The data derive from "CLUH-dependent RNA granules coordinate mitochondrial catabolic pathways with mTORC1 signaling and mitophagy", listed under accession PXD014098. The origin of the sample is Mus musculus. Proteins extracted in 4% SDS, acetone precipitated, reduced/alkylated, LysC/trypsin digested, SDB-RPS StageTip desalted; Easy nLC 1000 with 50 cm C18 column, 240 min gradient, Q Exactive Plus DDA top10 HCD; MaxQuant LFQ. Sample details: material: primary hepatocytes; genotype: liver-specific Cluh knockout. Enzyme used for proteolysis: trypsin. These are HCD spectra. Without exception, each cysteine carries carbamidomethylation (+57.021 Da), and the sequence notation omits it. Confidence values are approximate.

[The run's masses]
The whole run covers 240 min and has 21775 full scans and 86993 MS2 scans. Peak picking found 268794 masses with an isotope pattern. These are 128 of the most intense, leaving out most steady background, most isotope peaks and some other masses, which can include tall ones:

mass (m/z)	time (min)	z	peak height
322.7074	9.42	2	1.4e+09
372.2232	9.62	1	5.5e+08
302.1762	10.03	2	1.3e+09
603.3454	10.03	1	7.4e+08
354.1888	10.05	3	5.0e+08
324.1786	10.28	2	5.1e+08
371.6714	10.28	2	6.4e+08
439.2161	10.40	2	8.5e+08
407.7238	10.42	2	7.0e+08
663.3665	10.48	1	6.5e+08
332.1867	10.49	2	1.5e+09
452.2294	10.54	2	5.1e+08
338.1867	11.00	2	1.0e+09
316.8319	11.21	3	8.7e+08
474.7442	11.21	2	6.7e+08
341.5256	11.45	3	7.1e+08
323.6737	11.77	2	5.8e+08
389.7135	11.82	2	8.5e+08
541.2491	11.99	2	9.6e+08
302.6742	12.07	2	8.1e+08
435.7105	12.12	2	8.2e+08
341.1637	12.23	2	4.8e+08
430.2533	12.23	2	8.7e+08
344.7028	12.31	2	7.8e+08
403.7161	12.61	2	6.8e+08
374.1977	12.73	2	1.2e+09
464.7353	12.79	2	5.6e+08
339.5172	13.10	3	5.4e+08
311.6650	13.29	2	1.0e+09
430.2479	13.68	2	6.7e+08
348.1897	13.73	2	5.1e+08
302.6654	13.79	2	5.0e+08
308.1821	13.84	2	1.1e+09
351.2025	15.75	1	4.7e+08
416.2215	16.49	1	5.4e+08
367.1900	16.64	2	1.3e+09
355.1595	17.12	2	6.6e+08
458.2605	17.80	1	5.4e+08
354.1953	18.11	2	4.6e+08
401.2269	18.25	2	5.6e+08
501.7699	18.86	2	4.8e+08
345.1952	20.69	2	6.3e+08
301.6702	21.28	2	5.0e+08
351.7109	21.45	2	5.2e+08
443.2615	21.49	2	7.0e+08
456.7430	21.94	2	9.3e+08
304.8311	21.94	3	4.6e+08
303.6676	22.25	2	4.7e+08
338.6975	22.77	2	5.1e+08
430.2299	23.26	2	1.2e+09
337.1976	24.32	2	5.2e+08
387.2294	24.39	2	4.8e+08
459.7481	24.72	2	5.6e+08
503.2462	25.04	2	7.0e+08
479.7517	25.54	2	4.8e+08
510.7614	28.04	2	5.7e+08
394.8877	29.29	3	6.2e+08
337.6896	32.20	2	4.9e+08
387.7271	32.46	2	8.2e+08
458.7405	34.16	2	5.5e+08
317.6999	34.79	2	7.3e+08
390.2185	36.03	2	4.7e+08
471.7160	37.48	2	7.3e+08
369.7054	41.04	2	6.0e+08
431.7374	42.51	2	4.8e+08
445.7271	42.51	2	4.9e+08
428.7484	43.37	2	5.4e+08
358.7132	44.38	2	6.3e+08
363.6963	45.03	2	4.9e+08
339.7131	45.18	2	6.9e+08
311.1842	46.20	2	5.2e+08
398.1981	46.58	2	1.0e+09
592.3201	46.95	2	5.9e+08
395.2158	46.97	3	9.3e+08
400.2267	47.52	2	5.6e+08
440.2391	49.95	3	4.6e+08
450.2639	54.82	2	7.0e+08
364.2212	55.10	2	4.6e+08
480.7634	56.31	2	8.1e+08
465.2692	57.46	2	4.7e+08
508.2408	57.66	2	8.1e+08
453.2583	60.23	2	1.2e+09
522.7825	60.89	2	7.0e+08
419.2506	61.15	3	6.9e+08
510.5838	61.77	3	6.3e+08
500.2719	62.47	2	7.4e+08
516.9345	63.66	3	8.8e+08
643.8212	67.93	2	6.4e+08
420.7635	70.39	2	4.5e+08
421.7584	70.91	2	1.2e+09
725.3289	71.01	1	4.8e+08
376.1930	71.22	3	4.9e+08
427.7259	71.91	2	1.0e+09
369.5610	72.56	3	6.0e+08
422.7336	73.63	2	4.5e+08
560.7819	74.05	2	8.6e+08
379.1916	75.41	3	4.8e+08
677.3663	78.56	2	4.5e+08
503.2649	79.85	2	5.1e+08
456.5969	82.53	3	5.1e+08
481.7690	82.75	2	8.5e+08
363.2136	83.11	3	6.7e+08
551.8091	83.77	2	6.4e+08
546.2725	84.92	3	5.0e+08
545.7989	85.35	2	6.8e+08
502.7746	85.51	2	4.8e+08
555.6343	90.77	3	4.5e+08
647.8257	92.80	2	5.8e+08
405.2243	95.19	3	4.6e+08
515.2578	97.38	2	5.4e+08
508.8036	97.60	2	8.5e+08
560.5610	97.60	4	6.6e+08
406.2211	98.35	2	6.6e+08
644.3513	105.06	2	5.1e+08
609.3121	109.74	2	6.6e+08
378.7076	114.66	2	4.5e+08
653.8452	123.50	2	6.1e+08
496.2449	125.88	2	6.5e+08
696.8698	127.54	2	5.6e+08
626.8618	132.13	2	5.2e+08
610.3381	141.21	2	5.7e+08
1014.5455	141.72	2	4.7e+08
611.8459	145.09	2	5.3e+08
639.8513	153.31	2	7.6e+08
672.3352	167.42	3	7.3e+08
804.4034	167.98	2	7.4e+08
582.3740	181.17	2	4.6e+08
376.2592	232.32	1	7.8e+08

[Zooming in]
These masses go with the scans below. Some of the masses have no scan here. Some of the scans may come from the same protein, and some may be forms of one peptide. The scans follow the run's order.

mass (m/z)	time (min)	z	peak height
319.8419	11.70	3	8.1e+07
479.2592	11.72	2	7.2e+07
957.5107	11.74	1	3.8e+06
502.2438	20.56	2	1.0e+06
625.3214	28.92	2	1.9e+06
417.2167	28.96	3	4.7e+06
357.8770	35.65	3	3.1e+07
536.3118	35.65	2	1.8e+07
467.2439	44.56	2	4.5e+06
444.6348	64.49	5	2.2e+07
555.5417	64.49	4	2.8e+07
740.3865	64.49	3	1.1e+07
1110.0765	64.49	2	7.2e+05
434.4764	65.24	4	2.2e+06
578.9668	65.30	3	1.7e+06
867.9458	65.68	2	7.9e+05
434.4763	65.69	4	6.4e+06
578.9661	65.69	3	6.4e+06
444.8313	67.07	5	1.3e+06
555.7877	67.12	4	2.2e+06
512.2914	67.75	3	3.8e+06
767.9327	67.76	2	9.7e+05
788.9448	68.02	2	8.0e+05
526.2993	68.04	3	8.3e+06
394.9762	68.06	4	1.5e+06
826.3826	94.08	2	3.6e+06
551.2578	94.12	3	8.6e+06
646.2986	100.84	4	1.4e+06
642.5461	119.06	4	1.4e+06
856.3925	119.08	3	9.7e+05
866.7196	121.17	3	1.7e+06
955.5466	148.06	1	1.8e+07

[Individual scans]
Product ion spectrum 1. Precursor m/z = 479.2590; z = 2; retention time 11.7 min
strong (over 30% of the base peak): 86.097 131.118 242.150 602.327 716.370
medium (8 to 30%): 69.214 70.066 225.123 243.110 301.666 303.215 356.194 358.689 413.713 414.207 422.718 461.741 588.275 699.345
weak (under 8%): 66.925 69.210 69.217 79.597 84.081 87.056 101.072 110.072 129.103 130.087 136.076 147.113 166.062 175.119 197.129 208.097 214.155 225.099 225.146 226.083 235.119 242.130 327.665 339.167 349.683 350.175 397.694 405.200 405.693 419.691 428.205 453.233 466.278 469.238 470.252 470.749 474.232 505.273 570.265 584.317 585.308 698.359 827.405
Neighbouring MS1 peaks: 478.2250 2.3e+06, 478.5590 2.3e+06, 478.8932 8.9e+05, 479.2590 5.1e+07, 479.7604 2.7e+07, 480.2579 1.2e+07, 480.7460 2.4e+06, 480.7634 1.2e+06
Putative peptide: LQNPSDRK
Est. probability: 99%
Fragment ions: 86.097 L/I immonium, 242.150 b2, 716.370 y6, 602.327 y5, 225.123 b2-NH3, 414.207 y7-NH3 2+, 356.194 b3, 358.689 y6 2+, 303.215 y2, 70.066 P immonium, 422.718 y7 2+, 413.713 y7-H2O 2+, 699.345 y6-NH3, 301.666 y5 2+, 243.110 internal QN, 339.167 b3-NH3, 214.155 a2, 350.175 y6-NH3 2+, 505.273 y4, 84.081 K-NH3 immonium, 129.103 y1-H2O, 470.749 prec-NH3 2+, 87.056 N immonium, 147.113 y1, 584.317 y5-H2O, 698.359 y6-H2O, 397.694 b7-NH3 2+, 349.683 y6-H2O 2+, 101.072 Q immonium, 130.087 y1-NH3, 470.252 prec-H2O 2+, 827.405 y7-NH3

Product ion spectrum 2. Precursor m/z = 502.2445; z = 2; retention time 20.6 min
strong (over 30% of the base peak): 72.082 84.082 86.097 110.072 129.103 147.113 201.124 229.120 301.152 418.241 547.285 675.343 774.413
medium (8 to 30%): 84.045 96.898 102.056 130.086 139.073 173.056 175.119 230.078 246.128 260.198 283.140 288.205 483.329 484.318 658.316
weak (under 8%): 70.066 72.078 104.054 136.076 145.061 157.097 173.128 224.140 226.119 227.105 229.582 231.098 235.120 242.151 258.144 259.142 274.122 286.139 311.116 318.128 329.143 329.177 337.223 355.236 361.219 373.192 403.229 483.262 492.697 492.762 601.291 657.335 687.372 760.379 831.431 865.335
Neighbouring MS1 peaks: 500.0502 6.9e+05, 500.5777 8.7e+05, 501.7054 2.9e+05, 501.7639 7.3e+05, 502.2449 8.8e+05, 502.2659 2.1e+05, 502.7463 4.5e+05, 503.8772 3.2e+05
Putative peptide: GN(deam)GVQEGSVR
Est. probability: 98%
Fragment ions: 72.082 V immonium, 675.343 y6, 774.413 y7, 547.285 y5, 301.152 a4, 418.241 y4, 175.119 y1, 102.056 E immonium, 658.316 y6-NH3, 84.045 E-H2O immonium, 230.078 b3, 173.056 b2, 145.061 a2, 329.143 b4, 831.431 y8, 361.219 y3, 657.335 y6-H2O

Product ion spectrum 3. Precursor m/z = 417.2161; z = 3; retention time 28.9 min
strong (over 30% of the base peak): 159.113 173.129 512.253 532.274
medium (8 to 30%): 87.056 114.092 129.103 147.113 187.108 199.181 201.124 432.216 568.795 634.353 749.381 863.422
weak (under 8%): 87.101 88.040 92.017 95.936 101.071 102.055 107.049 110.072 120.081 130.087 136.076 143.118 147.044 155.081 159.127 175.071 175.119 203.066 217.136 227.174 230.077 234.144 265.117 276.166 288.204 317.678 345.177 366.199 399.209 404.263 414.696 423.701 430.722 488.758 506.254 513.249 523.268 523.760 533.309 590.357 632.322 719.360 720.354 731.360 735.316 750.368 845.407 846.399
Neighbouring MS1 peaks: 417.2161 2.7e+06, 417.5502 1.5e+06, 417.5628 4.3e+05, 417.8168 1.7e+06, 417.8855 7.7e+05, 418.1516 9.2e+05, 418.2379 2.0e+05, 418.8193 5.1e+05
Putative peptide: SVSLNDTETRK
Est. probability: 90%
Fragment ions: 159.113 a2, 173.129 internal SL-CO, 532.274 y9 2+, 863.422 y7, 432.216 y7 2+, 201.124 internal SL, 187.108 b2, 87.056 N immonium, 634.353 y5, 749.381 y6, 129.103 y1-H2O, 147.113 y1, 488.758 y8 2+, 533.309 y4, 404.263 y3, 523.760 y9-NH3 2+, 130.087 y1-NH3, 317.678 y5 2+, 230.077 internal ND, 88.040 D immonium, 102.055 E immonium, 423.701 y7-NH3 2+, 845.407 y7-H2O, 523.268 y9-H2O 2+

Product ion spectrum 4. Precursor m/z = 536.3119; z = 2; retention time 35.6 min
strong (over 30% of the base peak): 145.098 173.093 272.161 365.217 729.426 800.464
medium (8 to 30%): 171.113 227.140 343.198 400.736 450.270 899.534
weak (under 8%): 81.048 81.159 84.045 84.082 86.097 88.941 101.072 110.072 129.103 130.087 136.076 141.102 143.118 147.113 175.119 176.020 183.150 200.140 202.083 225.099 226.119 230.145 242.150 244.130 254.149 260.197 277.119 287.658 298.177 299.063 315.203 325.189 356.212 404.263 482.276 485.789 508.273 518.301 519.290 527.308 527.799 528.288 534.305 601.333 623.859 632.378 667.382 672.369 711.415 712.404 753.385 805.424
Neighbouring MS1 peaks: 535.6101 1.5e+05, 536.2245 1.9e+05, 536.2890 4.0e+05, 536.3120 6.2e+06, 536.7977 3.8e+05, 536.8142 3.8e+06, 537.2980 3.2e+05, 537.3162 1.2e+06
Putative peptide: TAVAPLDRTK
Est. probability: 99%
Fragment ions: 729.426 y6, 173.093 b2, 272.161 b3, 365.217 y6 2+, 800.464 y7, 145.098 a2, 400.736 y7 2+, 899.534 y8, 450.270 y8 2+, 343.198 b4, 171.113 internal AV, 129.103 y1-H2O, 404.263 y3, 147.113 y1, 86.097 L/I immonium, 143.118 internal AV-CO, 84.082 K-NH3 immonium, 632.378 y5, 485.789 y9 2+, 315.203 a4, 519.290 y4, 711.415 y6-H2O, 325.189 b4-H2O, 130.087 y1-NH3, 254.149 b3-H2O, 527.308 prec-H2O 2+, 356.212 y6-H2O 2+, 527.799 prec-NH3 2+, 712.404 y6-NH3, 242.150 internal AVA, 482.276 internal PLDR

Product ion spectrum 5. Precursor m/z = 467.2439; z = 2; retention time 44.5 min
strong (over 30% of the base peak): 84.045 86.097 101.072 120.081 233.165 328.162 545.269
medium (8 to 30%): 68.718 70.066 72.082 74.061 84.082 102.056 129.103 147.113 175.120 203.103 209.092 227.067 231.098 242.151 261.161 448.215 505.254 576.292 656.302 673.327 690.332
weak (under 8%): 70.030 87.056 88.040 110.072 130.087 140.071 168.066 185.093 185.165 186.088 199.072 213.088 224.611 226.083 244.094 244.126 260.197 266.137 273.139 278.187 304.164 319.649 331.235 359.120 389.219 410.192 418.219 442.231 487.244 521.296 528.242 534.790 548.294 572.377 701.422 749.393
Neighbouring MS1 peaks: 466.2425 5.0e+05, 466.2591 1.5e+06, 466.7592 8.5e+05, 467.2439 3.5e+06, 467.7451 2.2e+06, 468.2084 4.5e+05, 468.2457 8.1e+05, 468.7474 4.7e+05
Putative peptide: FLQPGSQ(deam)R
Est. probability: 98%
Fragment ions: 545.269 y5, 101.072 Q immonium, 233.165 a2, 120.081 F immonium, 86.097 L/I immonium, 328.162 y6-H2O 2+, 84.045 Q-NH3 immonium, 261.161 b2, 673.327 y6, 448.215 y4, 70.066 P immonium, 175.120 y1, 656.302 y6-NH3, 242.151 internal LQ, 389.219 b3, 273.139 y5 2+, 528.242 y5-NH3, 304.164 y2, 224.611 y4 2+

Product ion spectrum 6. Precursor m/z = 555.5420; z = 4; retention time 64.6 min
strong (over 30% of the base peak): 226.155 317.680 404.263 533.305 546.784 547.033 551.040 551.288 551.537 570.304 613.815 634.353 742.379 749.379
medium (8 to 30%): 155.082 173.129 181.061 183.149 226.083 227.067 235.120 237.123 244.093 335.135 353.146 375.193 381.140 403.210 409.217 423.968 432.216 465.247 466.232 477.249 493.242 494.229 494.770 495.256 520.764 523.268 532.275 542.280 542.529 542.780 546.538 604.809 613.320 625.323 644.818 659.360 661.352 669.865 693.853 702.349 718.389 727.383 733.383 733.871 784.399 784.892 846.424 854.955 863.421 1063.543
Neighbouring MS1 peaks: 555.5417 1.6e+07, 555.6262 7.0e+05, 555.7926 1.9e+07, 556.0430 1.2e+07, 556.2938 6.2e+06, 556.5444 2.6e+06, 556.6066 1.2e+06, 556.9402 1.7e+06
Relative to scan 3, the neutral mass is about 969.51 Da heavier. Recurring here: scan 3's y3, y4, y5, y5 2+, y6, y7, y7 2+ and y9 2+.
Putative peptide: QDGPLPKPHSVSLNDTETRK
Est. probability: 99%
Fragment ions: 551.288 prec-NH3 4+, 551.537 prec-NH3 4+ isotope, 533.305 y4, 742.379 y13 2+, 551.040 prec-H2O 4+, 404.263 y3, 317.680 y5 2+, 634.353 y5, 749.379 y6, 226.155 internal PK, 570.304 y15 3+, 613.815 b12-NH3 2+, 863.421 y7, 854.955 y15 2+, 784.892 b15-NH3 2+, 625.323 y11 2+, 659.360 y18 3+, 493.242 b5-H2O, 235.120 internal PH, 244.093 b2, 1063.543 y9, 495.256 y13 3+, 227.067 b2-NH3, 155.082 internal GP, 733.871 y13-NH3 2+, 381.140 b4-NH3, 226.083 b2-H2O, 727.383 b14-NH3 2+, 375.193 y6 2+, 477.249 b9-NH3 2+, 520.764 b10-NH3 2+, 532.275 y9 2+, 494.229 b5-NH3, 784.399 b15-H2O 2+, 613.320 b12-H2O 2+, 693.853 y12 2+, 718.389 b7-H2O, 494.770 y18 4+, 523.268 y9-H2O 2+, 669.865 b13-H2O 2+, 432.216 y7 2+

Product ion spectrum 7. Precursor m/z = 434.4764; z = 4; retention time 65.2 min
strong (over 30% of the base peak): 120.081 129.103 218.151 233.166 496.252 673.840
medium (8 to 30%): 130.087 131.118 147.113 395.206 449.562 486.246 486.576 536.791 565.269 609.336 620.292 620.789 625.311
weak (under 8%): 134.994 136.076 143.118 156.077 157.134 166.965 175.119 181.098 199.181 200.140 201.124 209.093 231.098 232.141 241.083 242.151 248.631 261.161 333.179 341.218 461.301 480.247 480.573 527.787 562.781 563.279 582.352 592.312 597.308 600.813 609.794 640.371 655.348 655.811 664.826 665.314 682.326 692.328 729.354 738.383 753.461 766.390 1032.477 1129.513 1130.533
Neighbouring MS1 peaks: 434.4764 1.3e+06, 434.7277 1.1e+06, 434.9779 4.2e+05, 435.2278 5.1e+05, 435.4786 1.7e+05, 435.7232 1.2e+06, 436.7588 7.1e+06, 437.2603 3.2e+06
Compared with scan 5, this peptide measures about 801.40 Da heavier. Shared peaks include scan 5's b2. Moved by the same mass, divided by the ion's charge: that scan's y4 2+ to 625.311 (y11 2+ here), y5 2+ to 673.840 (y12 2+ here).
Putative peptide: FLQPGSQ(deam)RKPFDDAK
Est. probability: 90%
Fragment ions: 120.081 F immonium, 218.151 y2, 673.840 y12 2+, 233.166 a2, 129.103 y1-H2O, 147.113 y1, 449.562 y12 3+, 130.087 y1-NH3, 625.311 y11 2+, 201.124 y2-NH3, 261.161 b2, 242.151 internal LQ, 200.140 y2-H2O, 333.179 y3, 729.354 y13-NH3 2+, 692.328 y6

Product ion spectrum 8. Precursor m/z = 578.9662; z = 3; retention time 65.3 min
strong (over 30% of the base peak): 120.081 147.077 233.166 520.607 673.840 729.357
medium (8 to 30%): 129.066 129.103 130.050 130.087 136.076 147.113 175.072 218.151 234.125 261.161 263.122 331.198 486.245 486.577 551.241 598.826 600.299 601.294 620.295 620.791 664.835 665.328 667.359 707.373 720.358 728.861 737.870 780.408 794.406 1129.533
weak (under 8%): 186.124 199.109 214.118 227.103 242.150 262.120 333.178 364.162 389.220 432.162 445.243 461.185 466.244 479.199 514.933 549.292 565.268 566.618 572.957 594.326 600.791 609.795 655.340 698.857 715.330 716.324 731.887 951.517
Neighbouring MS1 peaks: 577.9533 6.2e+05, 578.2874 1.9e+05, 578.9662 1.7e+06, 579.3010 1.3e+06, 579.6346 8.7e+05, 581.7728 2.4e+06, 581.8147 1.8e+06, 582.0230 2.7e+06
Same neutral mass as scan 7, in a different charge state and at about the same time. The peaks in common include that scan's b2, y1, y2, y3 and y12 2+.
Putative peptide: FLQPGSQ(deam)RKPFDDAK
Est. probability: 70%
Alternatives: something else - 30%
Fragment ions: 673.840 y12 2+, 233.166 a2, 120.081 F immonium, 729.357 y13-NH3 2+, 129.103 y1-H2O, 218.151 y2, 147.113 y1, 664.835 y12-H2O 2+, 261.161 b2, 665.328 y12-NH3 2+, 728.861 y13-H2O 2+, 794.406 y14 2+, 737.870 y13 2+, 130.087 y1-NH3, 333.178 y3, 389.220 b3, 242.150 internal LQ

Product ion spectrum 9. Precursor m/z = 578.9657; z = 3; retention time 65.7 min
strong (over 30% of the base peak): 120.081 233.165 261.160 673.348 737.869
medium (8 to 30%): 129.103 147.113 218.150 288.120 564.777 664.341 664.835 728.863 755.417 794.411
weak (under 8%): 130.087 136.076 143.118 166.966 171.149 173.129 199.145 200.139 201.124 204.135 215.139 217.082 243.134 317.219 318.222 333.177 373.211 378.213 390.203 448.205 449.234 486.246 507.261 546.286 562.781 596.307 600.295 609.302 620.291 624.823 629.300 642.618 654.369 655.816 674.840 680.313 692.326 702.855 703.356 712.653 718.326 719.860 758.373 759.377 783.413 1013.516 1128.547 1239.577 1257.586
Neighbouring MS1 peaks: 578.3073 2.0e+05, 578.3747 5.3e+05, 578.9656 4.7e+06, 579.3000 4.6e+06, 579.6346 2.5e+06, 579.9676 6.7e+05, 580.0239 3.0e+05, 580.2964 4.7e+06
The same neutral mass as scan 7, in a different charge state and at about the same time. A modification may sit on another residue here, which would move the fragments between the two sites. The peaks in common include scan 7's b2, y1, y2, y3 and y6.
Putative peptide: FLQ(deam)PGSQRKPFDDAK
Est. probability: 99%
Fragment ions: 673.348 y12 2+, 233.165 a2, 120.081 F immonium, 261.160 b2, 737.869 y13 2+, 728.863 y13-H2O 2+, 218.150 y2, 794.411 y14 2+, 129.103 y1-H2O, 664.835 y12-NH3 2+, 664.341 y12-H2O 2+, 147.113 y1, 333.177 y3, 692.326 y6, 624.823 y11 2+, 130.087 y1-NH3, 390.203 b3, 449.234 b8-H2O 2+, 654.369 internal PGSQRK, 215.139 internal LQ(deam)-CO, 243.134 internal LQ(deam), 200.139 y2-H2O, 448.205 y4, 201.124 y2-NH3, 596.307 y10 2+

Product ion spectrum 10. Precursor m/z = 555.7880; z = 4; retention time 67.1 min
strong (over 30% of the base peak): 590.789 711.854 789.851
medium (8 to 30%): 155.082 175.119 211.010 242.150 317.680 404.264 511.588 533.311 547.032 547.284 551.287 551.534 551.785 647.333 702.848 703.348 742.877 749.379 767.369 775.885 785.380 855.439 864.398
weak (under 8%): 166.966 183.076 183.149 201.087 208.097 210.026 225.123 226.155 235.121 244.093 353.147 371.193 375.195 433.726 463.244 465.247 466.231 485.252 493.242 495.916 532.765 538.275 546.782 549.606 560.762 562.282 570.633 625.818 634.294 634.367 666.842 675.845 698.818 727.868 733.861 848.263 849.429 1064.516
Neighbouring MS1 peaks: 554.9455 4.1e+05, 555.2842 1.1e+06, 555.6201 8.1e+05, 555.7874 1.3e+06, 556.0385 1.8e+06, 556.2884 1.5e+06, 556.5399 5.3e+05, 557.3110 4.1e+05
Relative to scan 6, this peptide measures about 0.98 Da heavier. Shared peaks include that scan's b2, y3, y4, y5 2+, y6 and y6 2+. Shifted by that mass, divided by the ion's charge: scan 6's y7 to 864.398, y9 to 1064.516, y9 2+ to 532.765, y11 2+ to 625.818, y13 2+ to 742.877.
Putative peptide: QDGPLPKPHSVSLN(deam)DTETRK
Est. probability: 99%
Fragment ions: 551.534 prec-NH3 4+, 551.785 prec-NH3 4+ isotope, 551.287 prec-H2O 4+, 742.877 y13 2+, 533.311 y4, 404.264 y3, 317.680 y5 2+, 855.439 y15 2+, 785.380 b15-NH3 2+, 749.379 y6, 864.398 y7, 570.633 y15 3+, 375.195 y6 2+, 727.868 b14-NH3 2+, 532.765 y9 2+, 733.861 y13-H2O 2+, 625.818 y11 2+, 1064.516 y9, 493.242 b5-H2O, 244.093 b2, 538.275 y14 3+

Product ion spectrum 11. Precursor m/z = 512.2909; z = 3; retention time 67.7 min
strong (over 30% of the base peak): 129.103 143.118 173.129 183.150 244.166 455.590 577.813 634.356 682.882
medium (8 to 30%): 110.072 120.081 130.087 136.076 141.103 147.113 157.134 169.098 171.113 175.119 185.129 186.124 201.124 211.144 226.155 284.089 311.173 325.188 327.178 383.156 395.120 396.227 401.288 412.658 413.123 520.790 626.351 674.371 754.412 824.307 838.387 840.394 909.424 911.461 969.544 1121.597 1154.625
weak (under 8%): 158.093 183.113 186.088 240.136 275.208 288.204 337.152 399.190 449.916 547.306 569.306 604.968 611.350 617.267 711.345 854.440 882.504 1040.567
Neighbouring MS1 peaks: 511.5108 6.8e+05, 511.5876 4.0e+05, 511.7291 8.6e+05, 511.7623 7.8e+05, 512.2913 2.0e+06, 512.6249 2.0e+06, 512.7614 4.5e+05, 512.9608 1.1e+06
Putative peptide: AVPLNASKQDGPLPK
Est. probability: 99%
Fragment ions: 143.118 a2, 682.882 y13 2+, 455.590 y13 3+, 244.166 y2, 577.813 y11 2+, 129.103 y1-H2O, 183.150 internal PL-CO, 634.356 y12 2+, 171.113 b2, 147.113 y1, 211.144 internal PL, 325.188 internal PLN, 626.351 y6, 226.155 y2-H2O, 969.544 y9, 130.087 y1-NH3, 754.412 y7, 1154.625 y11, 674.371 y13-NH3 2+, 396.227 internal PLNA, 520.790 y10 2+, 882.504 y8, 186.088 internal NA, 611.350 internal PLNASK, 1040.567 y10, 158.093 internal NA-CO

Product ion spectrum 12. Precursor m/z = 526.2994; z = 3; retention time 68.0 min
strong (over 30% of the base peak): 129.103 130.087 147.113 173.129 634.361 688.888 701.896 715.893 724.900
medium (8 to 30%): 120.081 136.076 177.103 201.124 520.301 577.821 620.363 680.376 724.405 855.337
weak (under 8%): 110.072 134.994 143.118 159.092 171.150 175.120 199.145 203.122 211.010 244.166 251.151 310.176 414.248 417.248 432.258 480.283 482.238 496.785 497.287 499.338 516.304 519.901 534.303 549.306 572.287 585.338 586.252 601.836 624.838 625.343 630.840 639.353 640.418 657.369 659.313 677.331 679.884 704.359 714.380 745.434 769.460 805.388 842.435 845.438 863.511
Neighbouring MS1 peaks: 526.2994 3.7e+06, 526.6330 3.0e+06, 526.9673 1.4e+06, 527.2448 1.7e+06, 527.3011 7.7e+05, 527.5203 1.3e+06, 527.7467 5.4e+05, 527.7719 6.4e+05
Putative peptide: SIVREEGAVRGLYK
Est. probability: 99%
Fragment ions: 715.893 b13 2+, 173.129 a2, 129.103 y1-H2O, 634.361 b12 2+, 130.087 y1-NH3, 688.888 y12 2+, 147.113 y1, 136.076 Y immonium, 680.376 y12-NH3 2+, 201.124 b2, 520.301 prec-H2O 3+, 577.821 b11 2+, 432.258 y8 2+, 310.176 y2, 714.380 b6, 549.306 b10 2+, 679.884 y12-H2O 2+, 585.338 b5, 745.434 y13 2+, 480.283 y4, 497.287 y13 3+, 842.435 b8, 863.511 y8, 496.785 y9 2+, 639.353 y11 2+, 630.840 y11-NH3 2+

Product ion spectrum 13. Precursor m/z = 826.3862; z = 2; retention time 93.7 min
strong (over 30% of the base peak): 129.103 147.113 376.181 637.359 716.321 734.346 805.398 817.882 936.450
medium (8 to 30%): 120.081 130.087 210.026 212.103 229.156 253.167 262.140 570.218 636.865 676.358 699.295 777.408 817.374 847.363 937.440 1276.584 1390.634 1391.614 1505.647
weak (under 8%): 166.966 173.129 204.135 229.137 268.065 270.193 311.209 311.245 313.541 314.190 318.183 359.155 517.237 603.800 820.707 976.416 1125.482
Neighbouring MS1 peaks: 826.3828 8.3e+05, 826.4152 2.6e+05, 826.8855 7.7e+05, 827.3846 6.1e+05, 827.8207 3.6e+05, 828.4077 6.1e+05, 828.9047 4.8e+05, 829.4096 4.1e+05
Putative peptide: LRCVFEMPNENDK
Est. probability: 99%
Fragment ions: 936.450 b7, 716.321 y6, 129.103 y1-H2O, 817.882 prec-NH3 2+, 805.398 b6, 147.113 y1, 376.181 y3, 1276.584 b10, 262.140 y2, 1505.647 b12, 817.374 prec-H2O 2+, 130.087 y1-NH3, 847.363 y7, 676.358 b5, 253.167 b2-NH3, 699.295 y6-NH3, 1390.634 b11, 120.081 F immonium, 570.218 internal PNEND, 777.408 a6, 212.103 internal PN, 359.155 y3-NH3, 976.416 y8, 270.193 b2

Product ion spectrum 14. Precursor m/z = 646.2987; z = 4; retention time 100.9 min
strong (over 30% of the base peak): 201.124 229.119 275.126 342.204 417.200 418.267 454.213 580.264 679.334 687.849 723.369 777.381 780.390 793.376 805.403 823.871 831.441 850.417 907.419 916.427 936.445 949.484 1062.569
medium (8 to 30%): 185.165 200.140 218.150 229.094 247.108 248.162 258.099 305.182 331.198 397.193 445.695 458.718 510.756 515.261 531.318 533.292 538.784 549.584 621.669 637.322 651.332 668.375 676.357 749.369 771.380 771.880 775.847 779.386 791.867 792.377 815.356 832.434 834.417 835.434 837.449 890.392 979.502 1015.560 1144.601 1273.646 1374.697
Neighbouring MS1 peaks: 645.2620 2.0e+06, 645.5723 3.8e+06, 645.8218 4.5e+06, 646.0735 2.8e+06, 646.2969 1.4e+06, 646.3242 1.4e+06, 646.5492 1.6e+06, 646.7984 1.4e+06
Compared with scan 13, this peptide measures about 930.41 Da heavier. Recurring here: scan 13's b5, b6 and b7.
Putative peptide: LRCVFEMPNENDKLNDM(ox)EPSK
Est. probability: 60%
Alternatives: something else - 40%
Fragment ions: 805.403 b6, 823.871 y14 2+, 936.445 b7, 549.584 y14 3+, 331.198 y3, 815.356 y14-NH3 2+, 791.867 y14-CH4SO 2+, 676.357 b5
Likely also present: DILVTSEDGITK, charge 2, m/z 645.84; its peaks: 229.119 b2, 248.162 y2, 342.204 b3, 418.267 y4, 533.292 y5, 749.369 y7, 850.417 y8, 949.484 y9, 1062.569 y10

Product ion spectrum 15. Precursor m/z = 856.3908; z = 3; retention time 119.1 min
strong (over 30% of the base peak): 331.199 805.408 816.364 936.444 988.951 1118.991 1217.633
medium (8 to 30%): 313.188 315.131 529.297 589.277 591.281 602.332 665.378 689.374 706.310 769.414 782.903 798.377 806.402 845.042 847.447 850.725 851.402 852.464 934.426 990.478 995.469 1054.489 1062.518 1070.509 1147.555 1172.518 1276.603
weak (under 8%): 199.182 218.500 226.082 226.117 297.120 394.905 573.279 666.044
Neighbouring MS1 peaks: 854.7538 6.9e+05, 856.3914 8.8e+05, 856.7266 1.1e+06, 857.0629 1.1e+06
Compared with scan 13, the neutral mass is about 915.39 Da heavier. Shared peaks include that scan's b6, b7 and b10. Moved by the same mass: scan 13's y1 to 1062.518 (y9 here).
Putative peptide: LRCVFEMPNENDKLN(deam)DMEPSK
Est. probability: 98%
Fragment ions: 936.444 b7, 331.199 y3, 988.951 b16 2+, 805.408 b6, 1118.991 b18 2+, 816.364 y14 2+, 850.725 prec-NH3 3+, 934.426 y8, 1276.603 b10, 706.310 y6, 1062.518 y9, 1147.555 b9, 591.281 y5, 589.277 y10 2+, 529.297 b4, 313.188 y3-H2O, 573.279 y5-H2O

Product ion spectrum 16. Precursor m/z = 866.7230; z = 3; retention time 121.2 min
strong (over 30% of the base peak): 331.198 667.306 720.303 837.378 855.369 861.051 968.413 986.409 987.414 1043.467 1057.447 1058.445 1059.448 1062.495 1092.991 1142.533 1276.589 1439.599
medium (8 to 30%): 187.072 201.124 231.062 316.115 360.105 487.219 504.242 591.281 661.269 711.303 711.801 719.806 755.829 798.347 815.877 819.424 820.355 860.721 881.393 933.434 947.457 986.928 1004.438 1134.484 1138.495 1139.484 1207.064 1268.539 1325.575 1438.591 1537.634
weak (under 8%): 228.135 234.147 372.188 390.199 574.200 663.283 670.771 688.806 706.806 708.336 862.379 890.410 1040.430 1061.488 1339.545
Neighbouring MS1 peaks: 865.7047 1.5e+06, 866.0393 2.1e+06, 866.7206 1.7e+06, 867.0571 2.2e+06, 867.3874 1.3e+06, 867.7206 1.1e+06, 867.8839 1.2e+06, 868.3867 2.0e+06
Putative peptide: no peptide assigned

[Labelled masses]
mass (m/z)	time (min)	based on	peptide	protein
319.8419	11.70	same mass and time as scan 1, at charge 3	LQNPSDRK	Vapa
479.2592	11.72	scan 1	LQNPSDRK	Vapa
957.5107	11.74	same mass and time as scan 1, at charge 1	LQNPSDRK	Vapa
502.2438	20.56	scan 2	GN(deam)GVQEGSVR	Slc25a42
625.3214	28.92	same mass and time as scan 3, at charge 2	SVSLNDTETRK	Vapa
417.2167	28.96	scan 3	SVSLNDTETRK	Vapa
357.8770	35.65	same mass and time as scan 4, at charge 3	TAVAPLDRTK	Slc25a42
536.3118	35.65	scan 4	TAVAPLDRTK	Slc25a42
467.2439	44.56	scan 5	FLQPGSQ(deam)R	Gsta3 (or a close relative)
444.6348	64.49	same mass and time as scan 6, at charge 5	QDGPLPKPHSVSLNDTETRK	Vapa
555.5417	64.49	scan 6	QDGPLPKPHSVSLNDTETRK	Vapa
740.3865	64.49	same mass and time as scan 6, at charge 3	QDGPLPKPHSVSLNDTETRK	Vapa
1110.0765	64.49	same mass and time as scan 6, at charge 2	QDGPLPKPHSVSLNDTETRK	Vapa
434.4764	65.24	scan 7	FLQPGSQ(deam)RKPFDDAK	Gsta3
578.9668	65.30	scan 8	FLQPGSQ(deam)RKPFDDAK (uncertain)	Gsta3, if the peptide is right
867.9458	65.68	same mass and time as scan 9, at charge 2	FLQ(deam)PGSQRKPFDDAK	Gsta3
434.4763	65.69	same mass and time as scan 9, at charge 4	FLQ(deam)PGSQRKPFDDAK	Gsta3
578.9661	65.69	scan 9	FLQ(deam)PGSQRKPFDDAK	Gsta3
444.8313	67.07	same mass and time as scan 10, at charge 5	QDGPLPKPHSVSLN(deam)DTETRK	Vapa
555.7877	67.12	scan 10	QDGPLPKPHSVSLN(deam)DTETRK	Vapa
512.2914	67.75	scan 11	AVPLNASKQDGPLPK	Vapa
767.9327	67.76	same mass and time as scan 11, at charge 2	AVPLNASKQDGPLPK	Vapa
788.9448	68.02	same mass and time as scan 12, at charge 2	SIVREEGAVRGLYK	Slc25a42
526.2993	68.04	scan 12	SIVREEGAVRGLYK	Slc25a42
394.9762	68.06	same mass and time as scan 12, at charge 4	SIVREEGAVRGLYK	Slc25a42
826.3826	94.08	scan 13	LRCVFEMPNENDK	Vapa
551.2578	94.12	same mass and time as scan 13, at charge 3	LRCVFEMPNENDK	Vapa
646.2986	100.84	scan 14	LRCVFEMPNENDKLNDM(ox)EPSK (uncertain)	Vapa, if the peptide is right
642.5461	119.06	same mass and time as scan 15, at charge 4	LRCVFEMPNENDKLN(deam)DMEPSK	Vapa
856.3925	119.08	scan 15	LRCVFEMPNENDKLN(deam)DMEPSK	Vapa
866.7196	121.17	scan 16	not assigned	-
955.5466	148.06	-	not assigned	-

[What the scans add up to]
- Scans 1, 3, 6, 10, 11, 13 and 15: 6 peptides of Vesicle-associated membrane protein-associated protein A (Vapa, Q9WV55). These scans cover residues 39-46 and 126-174 of its 249 residues. Scan 14 may belong here too.
- Scans 2, 4 and 12: 3 peptides of Mitochondrial coenzyme A transporter SLC25A42 (Slc25a42, Q8R0Y8). These scans cover residues 2-11, 49-58 and 273-286 of its 318 residues.
- Scans 5, 7 and 9: 2 peptides of Glutathione S-transferase A3 (Gsta3, P30115). These scans cover residues 197-211 of its 221 residues. 1 of the peptides could also come from a close relative. Scan 8 may belong here too.